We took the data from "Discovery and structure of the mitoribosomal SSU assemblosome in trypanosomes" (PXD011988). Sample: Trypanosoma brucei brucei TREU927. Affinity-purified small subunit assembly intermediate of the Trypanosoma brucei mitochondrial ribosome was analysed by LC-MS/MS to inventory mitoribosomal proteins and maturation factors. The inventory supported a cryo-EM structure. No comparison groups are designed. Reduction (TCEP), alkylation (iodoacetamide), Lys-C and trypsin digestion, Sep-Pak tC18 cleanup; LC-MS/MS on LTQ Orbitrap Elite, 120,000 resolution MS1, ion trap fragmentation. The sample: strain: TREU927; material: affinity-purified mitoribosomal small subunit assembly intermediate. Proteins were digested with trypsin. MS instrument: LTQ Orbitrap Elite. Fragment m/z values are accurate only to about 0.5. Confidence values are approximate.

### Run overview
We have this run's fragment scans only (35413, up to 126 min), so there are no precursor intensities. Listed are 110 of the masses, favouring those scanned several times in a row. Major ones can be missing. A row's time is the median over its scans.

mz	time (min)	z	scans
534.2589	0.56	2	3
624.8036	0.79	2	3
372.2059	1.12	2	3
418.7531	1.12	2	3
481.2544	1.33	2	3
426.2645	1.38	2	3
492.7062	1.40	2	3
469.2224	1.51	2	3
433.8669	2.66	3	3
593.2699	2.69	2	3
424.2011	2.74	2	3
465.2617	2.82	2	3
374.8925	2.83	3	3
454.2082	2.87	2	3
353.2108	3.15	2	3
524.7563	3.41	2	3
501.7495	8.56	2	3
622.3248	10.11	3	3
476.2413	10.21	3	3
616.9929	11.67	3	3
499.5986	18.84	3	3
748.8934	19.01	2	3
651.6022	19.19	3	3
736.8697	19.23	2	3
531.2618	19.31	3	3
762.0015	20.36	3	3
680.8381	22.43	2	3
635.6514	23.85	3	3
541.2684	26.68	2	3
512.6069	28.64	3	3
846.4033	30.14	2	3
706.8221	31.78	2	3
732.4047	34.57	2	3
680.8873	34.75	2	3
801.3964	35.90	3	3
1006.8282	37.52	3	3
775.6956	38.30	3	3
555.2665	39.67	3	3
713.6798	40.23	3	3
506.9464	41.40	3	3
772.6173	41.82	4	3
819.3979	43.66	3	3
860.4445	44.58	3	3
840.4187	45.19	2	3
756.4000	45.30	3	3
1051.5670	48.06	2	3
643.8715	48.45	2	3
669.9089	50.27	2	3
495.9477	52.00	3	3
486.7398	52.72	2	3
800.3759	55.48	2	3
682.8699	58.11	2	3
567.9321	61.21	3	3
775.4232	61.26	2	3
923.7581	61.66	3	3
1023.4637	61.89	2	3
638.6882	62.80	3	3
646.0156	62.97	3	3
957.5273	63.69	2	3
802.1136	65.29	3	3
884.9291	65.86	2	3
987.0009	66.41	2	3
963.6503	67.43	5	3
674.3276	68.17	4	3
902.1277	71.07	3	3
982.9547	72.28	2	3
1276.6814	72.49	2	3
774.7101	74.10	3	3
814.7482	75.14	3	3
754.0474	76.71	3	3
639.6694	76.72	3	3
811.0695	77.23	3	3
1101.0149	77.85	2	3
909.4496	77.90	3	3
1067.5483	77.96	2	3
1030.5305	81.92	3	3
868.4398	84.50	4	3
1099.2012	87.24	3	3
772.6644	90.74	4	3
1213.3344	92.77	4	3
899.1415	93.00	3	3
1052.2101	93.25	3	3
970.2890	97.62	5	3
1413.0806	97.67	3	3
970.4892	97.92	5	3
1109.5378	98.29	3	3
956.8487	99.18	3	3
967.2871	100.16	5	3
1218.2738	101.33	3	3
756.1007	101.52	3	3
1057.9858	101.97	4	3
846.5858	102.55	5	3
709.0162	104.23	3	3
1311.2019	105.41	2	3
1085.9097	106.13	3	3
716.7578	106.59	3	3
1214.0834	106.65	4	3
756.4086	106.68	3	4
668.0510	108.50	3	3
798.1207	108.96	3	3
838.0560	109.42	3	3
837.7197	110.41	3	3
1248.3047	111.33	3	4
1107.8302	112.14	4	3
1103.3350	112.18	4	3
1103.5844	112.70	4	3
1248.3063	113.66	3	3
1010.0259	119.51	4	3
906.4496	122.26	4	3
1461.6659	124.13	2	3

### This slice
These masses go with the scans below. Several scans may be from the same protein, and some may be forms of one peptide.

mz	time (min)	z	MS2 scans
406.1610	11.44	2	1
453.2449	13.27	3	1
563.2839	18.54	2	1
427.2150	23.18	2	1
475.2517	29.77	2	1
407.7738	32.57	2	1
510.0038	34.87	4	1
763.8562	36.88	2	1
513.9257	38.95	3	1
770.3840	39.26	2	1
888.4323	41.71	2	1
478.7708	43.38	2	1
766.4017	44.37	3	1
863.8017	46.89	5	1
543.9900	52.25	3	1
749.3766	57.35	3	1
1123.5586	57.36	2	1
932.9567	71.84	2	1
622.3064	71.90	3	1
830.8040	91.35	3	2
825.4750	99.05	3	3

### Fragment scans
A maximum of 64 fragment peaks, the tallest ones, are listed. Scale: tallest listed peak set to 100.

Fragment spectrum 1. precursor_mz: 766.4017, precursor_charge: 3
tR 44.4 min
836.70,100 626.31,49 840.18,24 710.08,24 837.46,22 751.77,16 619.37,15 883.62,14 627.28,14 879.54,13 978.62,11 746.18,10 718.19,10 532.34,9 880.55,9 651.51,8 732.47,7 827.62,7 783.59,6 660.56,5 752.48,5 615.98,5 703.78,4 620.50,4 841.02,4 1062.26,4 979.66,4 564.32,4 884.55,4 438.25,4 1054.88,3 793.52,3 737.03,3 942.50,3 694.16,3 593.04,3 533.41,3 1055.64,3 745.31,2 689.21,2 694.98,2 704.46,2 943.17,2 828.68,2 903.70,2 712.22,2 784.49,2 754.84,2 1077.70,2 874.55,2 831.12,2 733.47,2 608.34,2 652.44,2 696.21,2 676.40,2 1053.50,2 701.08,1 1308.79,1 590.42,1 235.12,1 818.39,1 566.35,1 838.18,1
Interpreted peaks: 532.34 = y4+ | 619.37 = y5+ | 732.47 = y6+ | 879.54 = y7+ | 978.62 = y8+ | 1077.70 = y9+ | 1308.79 = y12+ | 836.70 = y15++ | 942.50 = y17++ | 626.31 = b6+ | 660.56 = b13++ | 710.08 = b14++ | 783.59 = b15++ | 840.18 = b16++ | 883.62 = b17++ | 1062.26 = b20++ | 651.51 = b13-H2O++ | 874.55 = b17-H2O++ | 533.41 = y4+ iso1 | 620.50 = y5+ iso1 | 627.28 = b6+ iso1 | 733.47 = y6+ iso1 | 880.55 = y7+ iso1
Peptide call: TSPKPDPHEGSSVVFLSPIFR (high)

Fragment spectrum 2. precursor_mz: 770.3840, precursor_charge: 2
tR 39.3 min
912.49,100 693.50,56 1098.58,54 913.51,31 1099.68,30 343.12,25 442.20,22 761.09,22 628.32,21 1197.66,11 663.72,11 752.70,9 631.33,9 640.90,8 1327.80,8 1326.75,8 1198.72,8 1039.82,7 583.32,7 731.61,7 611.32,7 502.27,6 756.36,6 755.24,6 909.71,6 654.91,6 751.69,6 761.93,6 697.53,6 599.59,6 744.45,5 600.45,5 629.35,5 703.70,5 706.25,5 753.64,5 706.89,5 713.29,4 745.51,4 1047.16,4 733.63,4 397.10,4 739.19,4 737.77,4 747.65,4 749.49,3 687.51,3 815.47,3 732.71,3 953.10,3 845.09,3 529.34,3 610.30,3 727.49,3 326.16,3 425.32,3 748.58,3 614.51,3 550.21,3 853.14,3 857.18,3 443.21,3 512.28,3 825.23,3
Interpreted peaks: 502.27 = y4+ | 631.33 = y5+ | 744.45 = y6+ | 815.47 = y7+ | 912.49 = y8+ | 1098.58 = y9+ | 1197.66 = y10+ | 1326.75 = y11+ | 663.72 = y11++ | 343.12 = b3+ | 442.20 = b4+ | 628.32 = b5+ | 326.16 = b3-NH3+ | 425.32 = b4-NH3+ | 610.30 = b5-H2O+ | 611.32 = b5-NH3+ | 761.09 = p-H2O++ | 443.21 = b4+ iso1 | 629.35 = b5+ iso1 | 913.51 = y8+ iso1 | 1099.68 = y9+ iso1 | 1198.72 = y10+ iso1 | 1327.80 = y11+ iso1
Peptide call: NVEVWPALESHMK (high)

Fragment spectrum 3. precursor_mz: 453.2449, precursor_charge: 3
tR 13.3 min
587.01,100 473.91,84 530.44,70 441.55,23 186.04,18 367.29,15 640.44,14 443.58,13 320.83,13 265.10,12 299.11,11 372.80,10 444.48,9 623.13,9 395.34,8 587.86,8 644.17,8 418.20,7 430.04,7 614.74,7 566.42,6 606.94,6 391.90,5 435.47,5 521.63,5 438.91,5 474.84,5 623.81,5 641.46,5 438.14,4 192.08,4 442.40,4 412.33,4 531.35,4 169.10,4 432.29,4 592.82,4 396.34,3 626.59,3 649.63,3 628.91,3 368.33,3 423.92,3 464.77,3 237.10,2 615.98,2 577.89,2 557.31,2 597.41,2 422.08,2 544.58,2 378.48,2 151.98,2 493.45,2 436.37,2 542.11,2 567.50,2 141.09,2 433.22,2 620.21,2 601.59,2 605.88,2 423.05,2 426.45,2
Interpreted peaks: 372.80 = y6++ | 473.91 = y8++ | 530.44 = y9++ | 587.01 = y10++ | 186.04 = b2+ | 299.11 = b3+
Peptide call: ANLLSDAHNFKK (fairly high)

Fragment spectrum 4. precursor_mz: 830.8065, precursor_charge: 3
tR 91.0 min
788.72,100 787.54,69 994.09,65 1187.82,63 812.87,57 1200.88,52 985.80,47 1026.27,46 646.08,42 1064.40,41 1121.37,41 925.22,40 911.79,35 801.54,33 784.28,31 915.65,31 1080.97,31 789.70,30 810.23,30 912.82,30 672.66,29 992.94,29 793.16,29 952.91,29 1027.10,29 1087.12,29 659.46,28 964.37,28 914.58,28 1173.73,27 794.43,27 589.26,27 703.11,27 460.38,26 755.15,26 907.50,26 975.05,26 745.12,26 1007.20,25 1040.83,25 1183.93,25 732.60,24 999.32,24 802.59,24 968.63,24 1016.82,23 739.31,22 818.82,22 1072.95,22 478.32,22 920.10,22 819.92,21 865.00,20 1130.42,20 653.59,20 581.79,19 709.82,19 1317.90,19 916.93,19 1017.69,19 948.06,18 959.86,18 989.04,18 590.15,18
Interpreted peaks: 672.66 = y6+ | 801.54 = y7+ | 914.58 = y8+ | 985.80 = y9+ | 1200.88 = y11+ | 478.32 = b4+ | 646.08 = b11++ | 703.11 = b12++ | 959.86 = b17++ | 1072.95 = b19++ | 460.38 = y4+ or b4-H2O+ | 1007.20 = y18++ or b18-H2O++
Peptide call: LQHVPM(+15.99)DVQLLNTALEVLLLSK (high)

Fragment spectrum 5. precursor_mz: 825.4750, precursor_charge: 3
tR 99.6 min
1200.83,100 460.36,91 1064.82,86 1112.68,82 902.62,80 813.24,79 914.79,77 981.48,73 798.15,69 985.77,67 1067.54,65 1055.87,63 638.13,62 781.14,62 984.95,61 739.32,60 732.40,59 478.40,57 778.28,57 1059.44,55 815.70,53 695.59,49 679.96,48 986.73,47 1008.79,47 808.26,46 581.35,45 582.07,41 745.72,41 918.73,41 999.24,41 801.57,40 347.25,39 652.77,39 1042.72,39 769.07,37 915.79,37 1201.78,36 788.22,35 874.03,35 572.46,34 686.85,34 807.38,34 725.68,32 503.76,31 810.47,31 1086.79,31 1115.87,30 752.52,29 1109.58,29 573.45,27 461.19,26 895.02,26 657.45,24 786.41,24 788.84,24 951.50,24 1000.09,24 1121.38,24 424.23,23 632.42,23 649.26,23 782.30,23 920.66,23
Against scan 4, this peptide measures about 15.99 Da lighter. Shared peaks include that scan's b4+, y7+, y8+, y9+ and y11+. Shifted by that mass, divided by the ion's charge: scan 4's b11++ to 638.13, b17++ to 951.50, b19++ to 1064.82.
Interpreted peaks: 347.25 = y3+ | 460.36 = y4+ | 573.45 = y5+ | 801.57 = y7+ | 914.79 = y8+ | 985.77 = y9+ | 1086.79 = y10+ | 1200.83 = y11+ | 657.45 = y12++ | 778.28 = y14++ | 999.24 = y18++ | 788.22 = y21+++ | 478.40 = b4+ | 920.66 = b8+ | 638.13 = b11++ | 745.72 = b13++ | 781.14 = b14++ | 951.50 = b17++ | 1064.82 = b19++ | 1121.38 = b20++ | 461.19 = y4+ iso1 | 915.79 = y8+ iso1 | 986.73 = y9+ iso1 | 1201.78 = y11+ iso1
Peptide call: LQHVPMDVQLLNTALEVLLLSK (high)

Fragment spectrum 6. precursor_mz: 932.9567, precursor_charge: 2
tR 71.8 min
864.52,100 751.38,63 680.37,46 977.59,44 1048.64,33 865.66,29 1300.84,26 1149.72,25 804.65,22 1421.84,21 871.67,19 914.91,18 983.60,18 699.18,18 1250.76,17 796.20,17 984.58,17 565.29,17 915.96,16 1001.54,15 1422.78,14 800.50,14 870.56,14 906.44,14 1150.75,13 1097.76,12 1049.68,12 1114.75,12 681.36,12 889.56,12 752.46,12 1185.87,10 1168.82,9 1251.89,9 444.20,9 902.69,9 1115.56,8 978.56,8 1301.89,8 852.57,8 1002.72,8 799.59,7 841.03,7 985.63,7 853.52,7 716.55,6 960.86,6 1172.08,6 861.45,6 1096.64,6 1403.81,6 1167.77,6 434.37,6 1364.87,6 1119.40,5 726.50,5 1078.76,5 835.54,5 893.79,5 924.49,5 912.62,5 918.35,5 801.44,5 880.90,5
Interpreted peaks: 434.37 = y3+ | 565.29 = y4+ | 680.37 = y5+ | 751.38 = y6+ | 864.52 = y7+ | 977.59 = y8+ | 1048.64 = y9+ | 1149.72 = y10+ | 1250.76 = y11+ | 1364.87 = y12+ | 1421.84 = y13+ | 804.65 = y14++ | 889.56 = y16++ | 444.20 = b4+ | 716.55 = b7+ | 1001.54 = b10+ | 1114.75 = b11+ | 1185.87 = b12+ | 1300.84 = b13+ | 799.59 = b8-H2O+ | 800.50 = b8-NH3+ | 870.56 = b9-H2O+ | 983.60 = b10-H2O+ | 1096.64 = b11-H2O+ | 1097.76 = b11-NH3+ | 1167.77 = b12-H2O+ | 681.36 = y5+ iso1 | 752.46 = y6+ iso1 | 801.44 = b8-NH3+ iso1 | 865.66 = y7+ iso1 | 978.56 = y8+ iso1 | 1002.72 = b10+ iso1 | 1049.68 = y9+ iso1 | 1115.56 = b11+ iso1 | 1150.75 = y10+ iso1 | 1251.89 = y11+ iso1 | 1301.89 = b13+ iso1 | 1422.78 = y13+ iso1
Peptide call: SGLWGNTTAILADMQMR (high)

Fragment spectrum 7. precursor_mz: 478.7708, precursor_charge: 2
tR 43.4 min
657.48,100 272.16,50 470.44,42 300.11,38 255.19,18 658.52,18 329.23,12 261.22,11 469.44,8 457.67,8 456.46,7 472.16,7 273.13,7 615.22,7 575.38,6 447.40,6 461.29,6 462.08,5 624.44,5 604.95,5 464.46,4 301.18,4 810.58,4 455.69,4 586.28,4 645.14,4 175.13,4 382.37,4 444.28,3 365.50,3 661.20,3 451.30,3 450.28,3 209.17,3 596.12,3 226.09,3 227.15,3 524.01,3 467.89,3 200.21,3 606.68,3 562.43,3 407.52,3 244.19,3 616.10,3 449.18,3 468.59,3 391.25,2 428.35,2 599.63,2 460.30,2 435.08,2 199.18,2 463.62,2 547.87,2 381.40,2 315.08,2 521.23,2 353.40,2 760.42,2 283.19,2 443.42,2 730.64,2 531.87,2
Interpreted peaks: nothing assigned
Peptide call: unknown

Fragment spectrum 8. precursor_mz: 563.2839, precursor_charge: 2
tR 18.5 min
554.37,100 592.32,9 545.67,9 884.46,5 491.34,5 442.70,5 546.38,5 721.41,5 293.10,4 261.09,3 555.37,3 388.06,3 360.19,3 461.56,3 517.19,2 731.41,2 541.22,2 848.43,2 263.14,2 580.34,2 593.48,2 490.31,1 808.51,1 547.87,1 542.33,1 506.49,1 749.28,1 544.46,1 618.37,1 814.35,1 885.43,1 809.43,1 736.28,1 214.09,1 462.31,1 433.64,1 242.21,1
Interpreted peaks: 261.09 = y2+ | 360.19 = y3+ | 491.34 = y4+ | 592.32 = y5+ | 721.41 = y6+ | 884.46 = y7+ | 442.70 = y7++ | 388.06 = b3-NH3+ | 517.19 = b4-NH3+ | 554.37 = p-H2O++ | 593.48 = y5+ iso1 | 885.43 = y7+ iso1
Peptide call: QLYETMVNK (high)

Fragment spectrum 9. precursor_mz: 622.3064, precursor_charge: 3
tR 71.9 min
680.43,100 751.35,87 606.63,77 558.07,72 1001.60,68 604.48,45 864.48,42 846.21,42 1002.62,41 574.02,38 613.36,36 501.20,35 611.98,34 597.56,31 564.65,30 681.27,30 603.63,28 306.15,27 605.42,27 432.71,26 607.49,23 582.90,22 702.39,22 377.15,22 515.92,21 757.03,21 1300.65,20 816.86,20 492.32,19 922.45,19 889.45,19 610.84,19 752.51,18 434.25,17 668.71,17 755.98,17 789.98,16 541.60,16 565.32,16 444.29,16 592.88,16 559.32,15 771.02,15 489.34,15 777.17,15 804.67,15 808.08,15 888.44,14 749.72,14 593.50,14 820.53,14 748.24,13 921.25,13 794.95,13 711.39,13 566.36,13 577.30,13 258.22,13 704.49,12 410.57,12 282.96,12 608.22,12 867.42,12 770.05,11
The same neutral mass as scan 6, in a different charge state and at about the same time. The peaks in common include scan 6's b13+, y3+, y4+, y5+, y6+, y7+, y14++ and y16++.
Interpreted peaks: 306.15 = y2+ | 434.25 = y3+ | 565.32 = y4+ | 680.43 = y5+ | 751.35 = y6+ | 864.48 = y7+ | 432.71 = y7++ | 489.34 = y8++ | 711.39 = y13++ | 804.67 = y14++ | 889.45 = y16++ | 258.22 = b3+ | 444.29 = b4+ | 888.44 = b9+ | 1001.60 = b10+ | 558.07 = b11++ | 593.50 = b12++ | 1300.65 = b13+ | 846.21 = b16++ | 492.32 = b10-H2O++ | 501.20 = b5+ or b10++ | 681.27 = y5+ iso1 | 752.51 = y6+ iso1 | 1002.62 = b10+ iso1
Peptide call: SGLWGNTTAILADMQMR (high)

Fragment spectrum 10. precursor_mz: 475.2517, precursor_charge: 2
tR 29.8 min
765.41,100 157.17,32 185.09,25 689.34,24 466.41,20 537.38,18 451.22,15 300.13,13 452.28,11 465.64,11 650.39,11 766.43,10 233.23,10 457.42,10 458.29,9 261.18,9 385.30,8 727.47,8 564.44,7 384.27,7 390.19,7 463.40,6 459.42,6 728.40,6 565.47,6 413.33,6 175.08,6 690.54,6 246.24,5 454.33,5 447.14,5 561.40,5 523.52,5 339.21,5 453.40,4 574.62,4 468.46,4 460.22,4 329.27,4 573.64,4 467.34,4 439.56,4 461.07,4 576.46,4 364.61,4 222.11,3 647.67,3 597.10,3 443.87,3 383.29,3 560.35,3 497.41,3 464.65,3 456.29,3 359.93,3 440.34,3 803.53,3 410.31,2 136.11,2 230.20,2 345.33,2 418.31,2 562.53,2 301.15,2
Interpreted peaks: 390.19 = y3+ | 537.38 = y4+ | 650.39 = y5+ | 765.41 = y6+ | 185.09 = b2+ | 300.13 = b3+ | 413.33 = b4+ | 560.35 = b5+ | 803.53 = b7+ | 157.17 = a2+ | 385.30 = a4+ | 466.41 = p-H2O++ | 766.43 = y6+ iso1
Peptide call: AIDLFNEK (high)

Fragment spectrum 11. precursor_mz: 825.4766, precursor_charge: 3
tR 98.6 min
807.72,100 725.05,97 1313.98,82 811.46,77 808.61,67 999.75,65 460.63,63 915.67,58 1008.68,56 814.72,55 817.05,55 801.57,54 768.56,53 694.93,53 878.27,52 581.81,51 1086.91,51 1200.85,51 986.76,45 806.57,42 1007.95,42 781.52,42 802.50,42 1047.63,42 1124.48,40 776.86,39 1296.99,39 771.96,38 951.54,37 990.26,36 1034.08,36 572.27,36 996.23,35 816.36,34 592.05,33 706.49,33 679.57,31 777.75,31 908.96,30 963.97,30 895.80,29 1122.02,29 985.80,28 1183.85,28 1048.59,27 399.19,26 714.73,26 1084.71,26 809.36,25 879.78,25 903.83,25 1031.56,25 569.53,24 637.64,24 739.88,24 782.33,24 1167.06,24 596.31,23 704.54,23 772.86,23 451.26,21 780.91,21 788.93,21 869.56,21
Same precursor as scan 5. Shared peaks include scan 5's b14++, b17++, y4+, y7+, y9+, y10+ and y11+.
Interpreted peaks: 460.63 = y4+ | 801.57 = y7+ | 985.80 = y9+ | 1086.91 = y10+ | 1200.85 = y11+ | 1313.98 = y12+ | 706.49 = b6+ | 694.93 = b12++ | 780.91 = b14++ | 951.54 = b17++ | 1183.85 = y11-NH3+ | 1031.56 = b9-NH3+
Peptide call: LQHVPMDVQLLNTALEVLLLSK (high)

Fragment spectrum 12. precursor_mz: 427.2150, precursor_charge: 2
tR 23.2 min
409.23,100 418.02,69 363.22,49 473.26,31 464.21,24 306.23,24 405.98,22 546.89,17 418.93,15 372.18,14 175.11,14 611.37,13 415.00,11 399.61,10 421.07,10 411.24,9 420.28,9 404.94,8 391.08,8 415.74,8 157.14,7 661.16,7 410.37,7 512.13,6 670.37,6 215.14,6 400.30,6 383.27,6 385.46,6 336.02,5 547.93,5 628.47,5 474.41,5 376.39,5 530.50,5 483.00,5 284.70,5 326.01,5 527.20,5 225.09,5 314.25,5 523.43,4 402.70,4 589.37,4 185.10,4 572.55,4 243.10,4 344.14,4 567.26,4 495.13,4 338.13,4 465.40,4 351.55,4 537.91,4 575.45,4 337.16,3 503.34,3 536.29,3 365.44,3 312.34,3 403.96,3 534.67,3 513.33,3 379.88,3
Interpreted peaks: 175.11 = y1+ | 306.23 = y2+ | 363.22 = y3+ | 464.21 = y4+ | 611.37 = y5+ | 243.10 = b2+ | 157.14 = y1-H2O+ | 225.09 = b2-H2O+ | 372.18 = b3-H2O+ | 473.26 = b4-H2O+ | 215.14 = a2+ | 418.02 = p-H2O++ | 465.40 = y4+ iso1 | 474.41 = b4-H2O+ iso1
Peptide call: ELFTGMR (fairly high)

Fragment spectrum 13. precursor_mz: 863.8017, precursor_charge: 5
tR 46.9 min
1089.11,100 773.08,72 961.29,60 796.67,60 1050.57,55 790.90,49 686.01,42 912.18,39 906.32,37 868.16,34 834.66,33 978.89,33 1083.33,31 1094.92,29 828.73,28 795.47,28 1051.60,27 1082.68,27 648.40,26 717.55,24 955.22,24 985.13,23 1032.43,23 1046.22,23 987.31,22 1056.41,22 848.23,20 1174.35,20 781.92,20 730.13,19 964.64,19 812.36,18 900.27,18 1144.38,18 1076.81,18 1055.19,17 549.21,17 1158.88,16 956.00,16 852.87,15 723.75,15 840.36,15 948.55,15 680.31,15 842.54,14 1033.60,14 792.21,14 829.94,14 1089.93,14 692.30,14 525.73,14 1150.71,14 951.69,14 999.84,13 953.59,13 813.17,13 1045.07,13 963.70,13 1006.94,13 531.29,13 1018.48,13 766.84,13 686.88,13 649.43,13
Interpreted peaks: nothing assigned
Peptide call: no peptide assigned

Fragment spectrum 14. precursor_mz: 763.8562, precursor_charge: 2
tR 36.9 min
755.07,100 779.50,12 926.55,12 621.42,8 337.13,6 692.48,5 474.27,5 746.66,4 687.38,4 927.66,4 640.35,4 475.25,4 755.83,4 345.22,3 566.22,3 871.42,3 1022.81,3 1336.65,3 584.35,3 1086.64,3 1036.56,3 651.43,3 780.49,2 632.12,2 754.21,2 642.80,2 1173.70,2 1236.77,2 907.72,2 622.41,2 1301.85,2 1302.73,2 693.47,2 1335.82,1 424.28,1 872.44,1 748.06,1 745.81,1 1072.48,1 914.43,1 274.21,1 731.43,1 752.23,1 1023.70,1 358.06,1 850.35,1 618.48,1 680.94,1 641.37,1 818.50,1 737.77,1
Interpreted peaks: 345.22 = y3+ | 474.27 = y4+ | 621.42 = y5+ | 692.48 = y6+ | 779.50 = y7+ | 926.55 = y8+ | 1086.64 = y9+ | 651.43 = y11++ | 337.13 = b3-NH3+ | 424.28 = b4-NH3+ | 584.35 = b5-NH3+ | 1036.56 = b9-NH3+ | 755.07 = p-H2O++ | 622.41 = y5+ iso1 | 693.47 = y6+ iso1 | 780.49 = y7+ iso1 | 927.66 = y8+ iso1
Peptide call: QPQSC(+57.02)FSAFEAVR (high)

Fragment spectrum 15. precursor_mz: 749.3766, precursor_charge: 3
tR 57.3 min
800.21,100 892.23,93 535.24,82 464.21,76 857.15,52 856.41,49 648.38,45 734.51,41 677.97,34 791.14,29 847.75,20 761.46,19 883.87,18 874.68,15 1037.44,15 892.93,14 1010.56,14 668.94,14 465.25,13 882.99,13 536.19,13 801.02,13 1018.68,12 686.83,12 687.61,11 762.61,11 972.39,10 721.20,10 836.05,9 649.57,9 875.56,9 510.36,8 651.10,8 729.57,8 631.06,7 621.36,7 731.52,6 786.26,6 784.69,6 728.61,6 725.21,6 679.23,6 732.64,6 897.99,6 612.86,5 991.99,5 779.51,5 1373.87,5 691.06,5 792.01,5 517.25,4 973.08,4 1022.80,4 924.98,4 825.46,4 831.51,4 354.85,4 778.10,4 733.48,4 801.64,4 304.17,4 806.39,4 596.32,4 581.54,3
Interpreted peaks: 304.17 = y2+ | 464.21 = y3+ | 535.24 = y4+ | 648.38 = y5+ | 761.46 = y6+ | 874.68 = y7+ | 734.51 = y12++ | 510.36 = b5+ | 354.85 = b7++ | 779.51 = b8+ | 686.83 = b13++ | 800.21 = b15++ | 856.41 = b16++ | 892.23 = b17++ | 972.39 = b18++ | 517.25 = y4-H2O+ | 621.36 = b12-H2O++ | 677.97 = b13-H2O++ | 791.14 = b15-H2O++ | 847.75 = b16-H2O++ | 882.99 = b17-H2O++ | 465.25 = y3+ iso1 | 536.19 = y4+ iso1 | 649.57 = y5+ iso1 | 762.61 = y6+ iso1 | 875.56 = y7+ iso1
Peptide call: HSGVEPTADTYTLLLLAC(+57.02)ER (fairly high)

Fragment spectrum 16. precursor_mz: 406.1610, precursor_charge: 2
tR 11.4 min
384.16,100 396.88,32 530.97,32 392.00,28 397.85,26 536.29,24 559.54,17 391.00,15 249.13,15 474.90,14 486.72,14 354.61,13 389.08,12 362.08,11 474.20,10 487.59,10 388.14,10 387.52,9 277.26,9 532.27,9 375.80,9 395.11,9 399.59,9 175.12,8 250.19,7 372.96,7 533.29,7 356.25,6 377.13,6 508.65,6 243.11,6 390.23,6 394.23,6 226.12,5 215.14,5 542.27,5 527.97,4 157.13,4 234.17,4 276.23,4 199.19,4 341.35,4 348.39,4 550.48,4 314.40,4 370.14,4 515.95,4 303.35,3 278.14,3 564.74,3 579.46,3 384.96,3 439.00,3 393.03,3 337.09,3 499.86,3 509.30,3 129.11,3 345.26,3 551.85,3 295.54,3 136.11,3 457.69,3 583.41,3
Interpreted peaks: nothing assigned
Peptide call: unidentified

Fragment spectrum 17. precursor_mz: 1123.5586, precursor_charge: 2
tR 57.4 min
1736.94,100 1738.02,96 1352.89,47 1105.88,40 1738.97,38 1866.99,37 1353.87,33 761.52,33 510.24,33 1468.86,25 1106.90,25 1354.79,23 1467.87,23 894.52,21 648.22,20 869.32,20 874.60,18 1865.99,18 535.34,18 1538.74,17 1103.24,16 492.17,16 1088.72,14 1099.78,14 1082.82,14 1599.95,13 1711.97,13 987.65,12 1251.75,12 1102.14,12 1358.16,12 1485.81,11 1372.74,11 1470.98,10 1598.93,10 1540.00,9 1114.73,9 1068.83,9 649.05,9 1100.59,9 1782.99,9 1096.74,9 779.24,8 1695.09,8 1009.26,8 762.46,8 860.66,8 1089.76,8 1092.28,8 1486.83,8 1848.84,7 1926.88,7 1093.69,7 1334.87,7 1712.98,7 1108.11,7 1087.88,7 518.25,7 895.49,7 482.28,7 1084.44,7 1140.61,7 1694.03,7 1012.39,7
The same neutral mass as scan 15, in a different charge state and at about the same time. Recurring here: scan 15's b5+, y4+, y6+ and y7+.
Interpreted peaks: 535.34 = y4+ | 761.52 = y6+ | 874.60 = y7+ | 987.65 = y8+ | 1088.72 = y9+ | 1251.75 = y10+ | 1352.89 = y11+ | 1467.87 = y12+ | 1736.94 = y15+ | 869.32 = y15++ | 1865.99 = y16+ | 510.24 = b5+ | 894.52 = b9+ | 1372.74 = b13+ | 1485.81 = b14+ | 1598.93 = b15+ | 1711.97 = b16+ | 1782.99 = b17+ | 518.25 = y4-NH3+ | 1334.87 = y11-H2O+ | 1140.61 = b11-H2O+ | 1694.03 = b16-H2O+ | 482.28 = a5+ | 1114.73 = p-H2O++ | 895.49 = b9+ iso1 | 1089.76 = y9+ iso1 | 1353.87 = y11+ iso1 | 1486.83 = b14+ iso1 | 1695.09 = b16-H2O+ iso1 | 1712.98 = b16+ iso1 | 1738.02 = y15+ iso1
Peptide call: HSGVEPTADTYTLLLLAC(+57.02)ER (high)

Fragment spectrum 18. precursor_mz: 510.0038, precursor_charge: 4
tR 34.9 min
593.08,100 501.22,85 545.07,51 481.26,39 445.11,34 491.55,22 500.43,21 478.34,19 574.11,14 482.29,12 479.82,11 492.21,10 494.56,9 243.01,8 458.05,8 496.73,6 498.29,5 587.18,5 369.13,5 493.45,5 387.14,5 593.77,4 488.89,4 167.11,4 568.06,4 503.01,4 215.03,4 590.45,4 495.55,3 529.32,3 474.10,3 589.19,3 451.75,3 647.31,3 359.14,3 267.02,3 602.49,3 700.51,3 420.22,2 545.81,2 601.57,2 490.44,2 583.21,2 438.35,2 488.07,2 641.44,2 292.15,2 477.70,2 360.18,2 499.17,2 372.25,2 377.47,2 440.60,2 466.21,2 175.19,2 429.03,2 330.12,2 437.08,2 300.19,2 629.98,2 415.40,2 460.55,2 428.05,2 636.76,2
Interpreted peaks: nothing assigned
Peptide call: no peptide assigned

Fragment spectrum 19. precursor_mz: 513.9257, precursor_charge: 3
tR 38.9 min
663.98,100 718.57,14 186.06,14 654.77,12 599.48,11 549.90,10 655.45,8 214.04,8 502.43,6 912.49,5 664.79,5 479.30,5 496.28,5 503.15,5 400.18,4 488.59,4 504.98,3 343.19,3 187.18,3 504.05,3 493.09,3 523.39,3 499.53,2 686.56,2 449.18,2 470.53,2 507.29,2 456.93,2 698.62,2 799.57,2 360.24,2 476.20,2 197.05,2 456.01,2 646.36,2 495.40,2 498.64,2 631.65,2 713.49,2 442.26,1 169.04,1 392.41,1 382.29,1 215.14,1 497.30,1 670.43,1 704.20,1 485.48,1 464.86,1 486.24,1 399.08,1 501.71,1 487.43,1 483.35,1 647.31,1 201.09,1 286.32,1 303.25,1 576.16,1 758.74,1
Same neutral mass as scan 2, in a different charge state and at about the same time. The peaks in common include scan 2's b3+, y4+, y8+ and y11++.
Interpreted peaks: 502.43 = y4+ | 912.49 = y8+ | 549.90 = y9++ | 599.48 = y10++ | 663.98 = y11++ | 214.04 = b2+ | 343.19 = b3+ | 654.77 = y11-H2O++ | 186.06 = a2+
Peptide call: NVEVWPALESHMK (high)

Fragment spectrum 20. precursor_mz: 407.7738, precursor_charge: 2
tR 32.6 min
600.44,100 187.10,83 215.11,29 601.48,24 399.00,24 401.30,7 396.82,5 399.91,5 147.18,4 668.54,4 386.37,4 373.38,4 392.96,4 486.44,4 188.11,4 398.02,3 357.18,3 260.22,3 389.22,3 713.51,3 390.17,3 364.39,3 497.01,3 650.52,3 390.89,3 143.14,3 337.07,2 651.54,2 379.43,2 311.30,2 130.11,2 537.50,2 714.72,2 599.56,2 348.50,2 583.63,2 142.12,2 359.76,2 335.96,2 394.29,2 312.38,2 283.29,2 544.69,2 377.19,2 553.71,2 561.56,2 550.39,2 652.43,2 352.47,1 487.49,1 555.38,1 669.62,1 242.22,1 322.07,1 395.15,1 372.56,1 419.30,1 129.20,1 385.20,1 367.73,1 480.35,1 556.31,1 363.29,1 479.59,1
Interpreted peaks: 147.18 = y1+ | 260.22 = y2+ | 373.38 = y3+ | 486.44 = y4+ | 600.44 = y5+ | 713.51 = y6+ | 215.11 = b2+ | 668.54 = b6+ | 130.11 = y1-NH3+ | 311.30 = b3-H2O+ | 650.52 = b6-H2O+ | 187.10 = a2+ | 399.00 = p-H2O++ | 487.49 = y4+ iso1 | 601.48 = y5+ iso1 | 669.62 = b6+ iso1
Peptide call: TLNLLLK (high)

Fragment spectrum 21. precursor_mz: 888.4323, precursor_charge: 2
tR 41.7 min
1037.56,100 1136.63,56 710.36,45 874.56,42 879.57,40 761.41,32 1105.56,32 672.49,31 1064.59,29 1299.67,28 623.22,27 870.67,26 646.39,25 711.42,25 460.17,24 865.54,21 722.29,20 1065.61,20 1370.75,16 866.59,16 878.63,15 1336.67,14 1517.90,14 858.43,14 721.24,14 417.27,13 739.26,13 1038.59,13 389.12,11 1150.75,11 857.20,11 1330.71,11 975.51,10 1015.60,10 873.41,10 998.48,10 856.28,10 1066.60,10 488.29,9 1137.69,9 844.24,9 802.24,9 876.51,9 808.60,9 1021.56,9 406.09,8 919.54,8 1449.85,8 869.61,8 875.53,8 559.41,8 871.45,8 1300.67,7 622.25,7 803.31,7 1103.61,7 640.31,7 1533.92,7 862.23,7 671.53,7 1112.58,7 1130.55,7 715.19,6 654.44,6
Interpreted peaks: 417.27 = y4+ | 488.29 = y5+ | 559.41 = y6+ | 646.39 = y7+ | 761.41 = y8+ | 874.56 = y9+ | 1037.56 = y10+ | 1136.63 = y11+ | 1299.67 = y12+ | 1370.75 = y13+ | 1533.92 = y14+ | 406.09 = b3+ | 640.31 = b5+ | 739.26 = b6+ | 1015.60 = b8+ | 1130.55 = b9+ | 389.12 = b3-NH3+ | 460.17 = b4-NH3+ | 622.25 = b5-H2O+ | 623.22 = b5-NH3+ | 722.29 = b6-NH3+ | 998.48 = b8-NH3+ | 1112.58 = b9-H2O+ | 879.57 = p-H2O++ | 875.53 = y9+ iso1 | 1038.59 = y10+ iso1 | 1137.69 = y11+ iso1 | 1300.67 = y12+ iso1
Peptide call: QNYAYVYLDSAAAAQK (high)

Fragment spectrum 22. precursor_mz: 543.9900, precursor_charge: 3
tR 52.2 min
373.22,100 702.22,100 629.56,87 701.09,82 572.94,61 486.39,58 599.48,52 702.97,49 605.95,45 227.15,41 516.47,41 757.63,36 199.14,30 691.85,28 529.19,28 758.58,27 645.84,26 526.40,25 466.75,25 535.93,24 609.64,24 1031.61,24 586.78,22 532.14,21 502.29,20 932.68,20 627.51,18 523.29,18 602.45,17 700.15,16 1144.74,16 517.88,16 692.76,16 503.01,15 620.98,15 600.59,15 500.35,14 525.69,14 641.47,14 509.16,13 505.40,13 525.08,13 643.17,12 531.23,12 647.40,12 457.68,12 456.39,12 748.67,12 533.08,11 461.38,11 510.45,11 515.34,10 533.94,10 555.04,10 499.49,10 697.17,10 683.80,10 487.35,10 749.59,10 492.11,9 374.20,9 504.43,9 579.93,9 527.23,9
Interpreted peaks: 373.22 = y3+ | 486.39 = y4+ | 599.48 = y5+ | 645.84 = y11++ | 702.22 = y12++ | 227.15 = b2+ | 526.40 = b5+ | 641.47 = b6+ | 932.68 = b8+ | 466.75 = b8++ | 1031.61 = b9+ | 516.47 = b9++ | 1144.74 = b10+ | 572.94 = b10++ | 629.56 = b11++ | 199.14 = a2+ | 374.20 = y3+ iso1 | 487.35 = y4+ iso1 | 527.23 = b5+ iso1 | 600.59 = y5+ iso1
Peptide call: LLLDADKYVILPTR (high)

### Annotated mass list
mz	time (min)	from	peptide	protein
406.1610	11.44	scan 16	unassigned	-
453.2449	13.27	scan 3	ANLLSDAHNFKK	RNA-binding protein (Q382D5)
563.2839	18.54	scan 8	QLYETMVNK	Kinetoplast ribosomal PPR-repeat containing protein 3 (Q4GZA2)
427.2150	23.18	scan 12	ELFTGMR	RNA-binding protein (Q382D5)
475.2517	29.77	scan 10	AIDLFNEK	RNA-binding protein (Q382D5)
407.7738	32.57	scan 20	TLNLLLK	Kinetoplast ribosomal PPR-repeat containing protein 3 (Q4GZA2)
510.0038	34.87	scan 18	unassigned	-
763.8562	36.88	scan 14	QPQSC(+57.02)FSAFEAVR	Kinetoplast ribosomal PPR-repeat containing protein 3 (Q4GZA2)
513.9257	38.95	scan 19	NVEVWPALESHMK	Kinetoplast ribosomal PPR-repeat containing protein 3 (Q4GZA2)
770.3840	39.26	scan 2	NVEVWPALESHMK	Kinetoplast ribosomal PPR-repeat containing protein 3 (Q4GZA2)
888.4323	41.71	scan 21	QNYAYVYLDSAAAAQK	RNA-binding protein (Q382D5)
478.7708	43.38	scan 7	unassigned	-
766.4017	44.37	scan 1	TSPKPDPHEGSSVVFLSPIFR	RNA-binding protein (Q382D5)
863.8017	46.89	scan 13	unassigned	-
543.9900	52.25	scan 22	LLLDADKYVILPTR	Kinetoplast ribosomal PPR-repeat containing protein 3 (Q4GZA2)
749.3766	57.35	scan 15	HSGVEPTADTYTLLLLAC(+57.02)ER	Kinetoplast ribosomal PPR-repeat containing protein 3 (Q4GZA2)
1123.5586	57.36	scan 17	HSGVEPTADTYTLLLLAC(+57.02)ER	Kinetoplast ribosomal PPR-repeat containing protein 3 (Q4GZA2)
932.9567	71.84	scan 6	SGLWGNTTAILADMQMR	Kinetoplast ribosomal PPR-repeat containing protein 3 (Q4GZA2)
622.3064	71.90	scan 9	SGLWGNTTAILADMQMR	Kinetoplast ribosomal PPR-repeat containing protein 3 (Q4GZA2)
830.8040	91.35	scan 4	LQHVPM(+15.99)DVQLLNTALEVLLLSK	Kinetoplast ribosomal PPR-repeat containing protein 3 (Q4GZA2)
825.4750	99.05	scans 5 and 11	LQHVPMDVQLLNTALEVLLLSK	Kinetoplast ribosomal PPR-repeat containing protein 3 (Q4GZA2)

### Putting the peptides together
- Scans 1, 3, 10, 12 and 21: 5 peptides of RNA-binding protein (Tb11.01.5590, Q382D5). These scans cover residues 124-131, 145-165, 175-181, 190-205 and 239-250 of its 279 residues.
- Scans 2, 4, 5, 6, 8, 9, 11, 14, 15, 17, 19, 20 and 22: 8 peptides of Kinetoplast ribosomal PPR-repeat containing protein 3 (TB927.1.1160, Q4GZA2). These scans cover residues 313-326, 388-459, 467-473 and 486-507 of its 531 residues.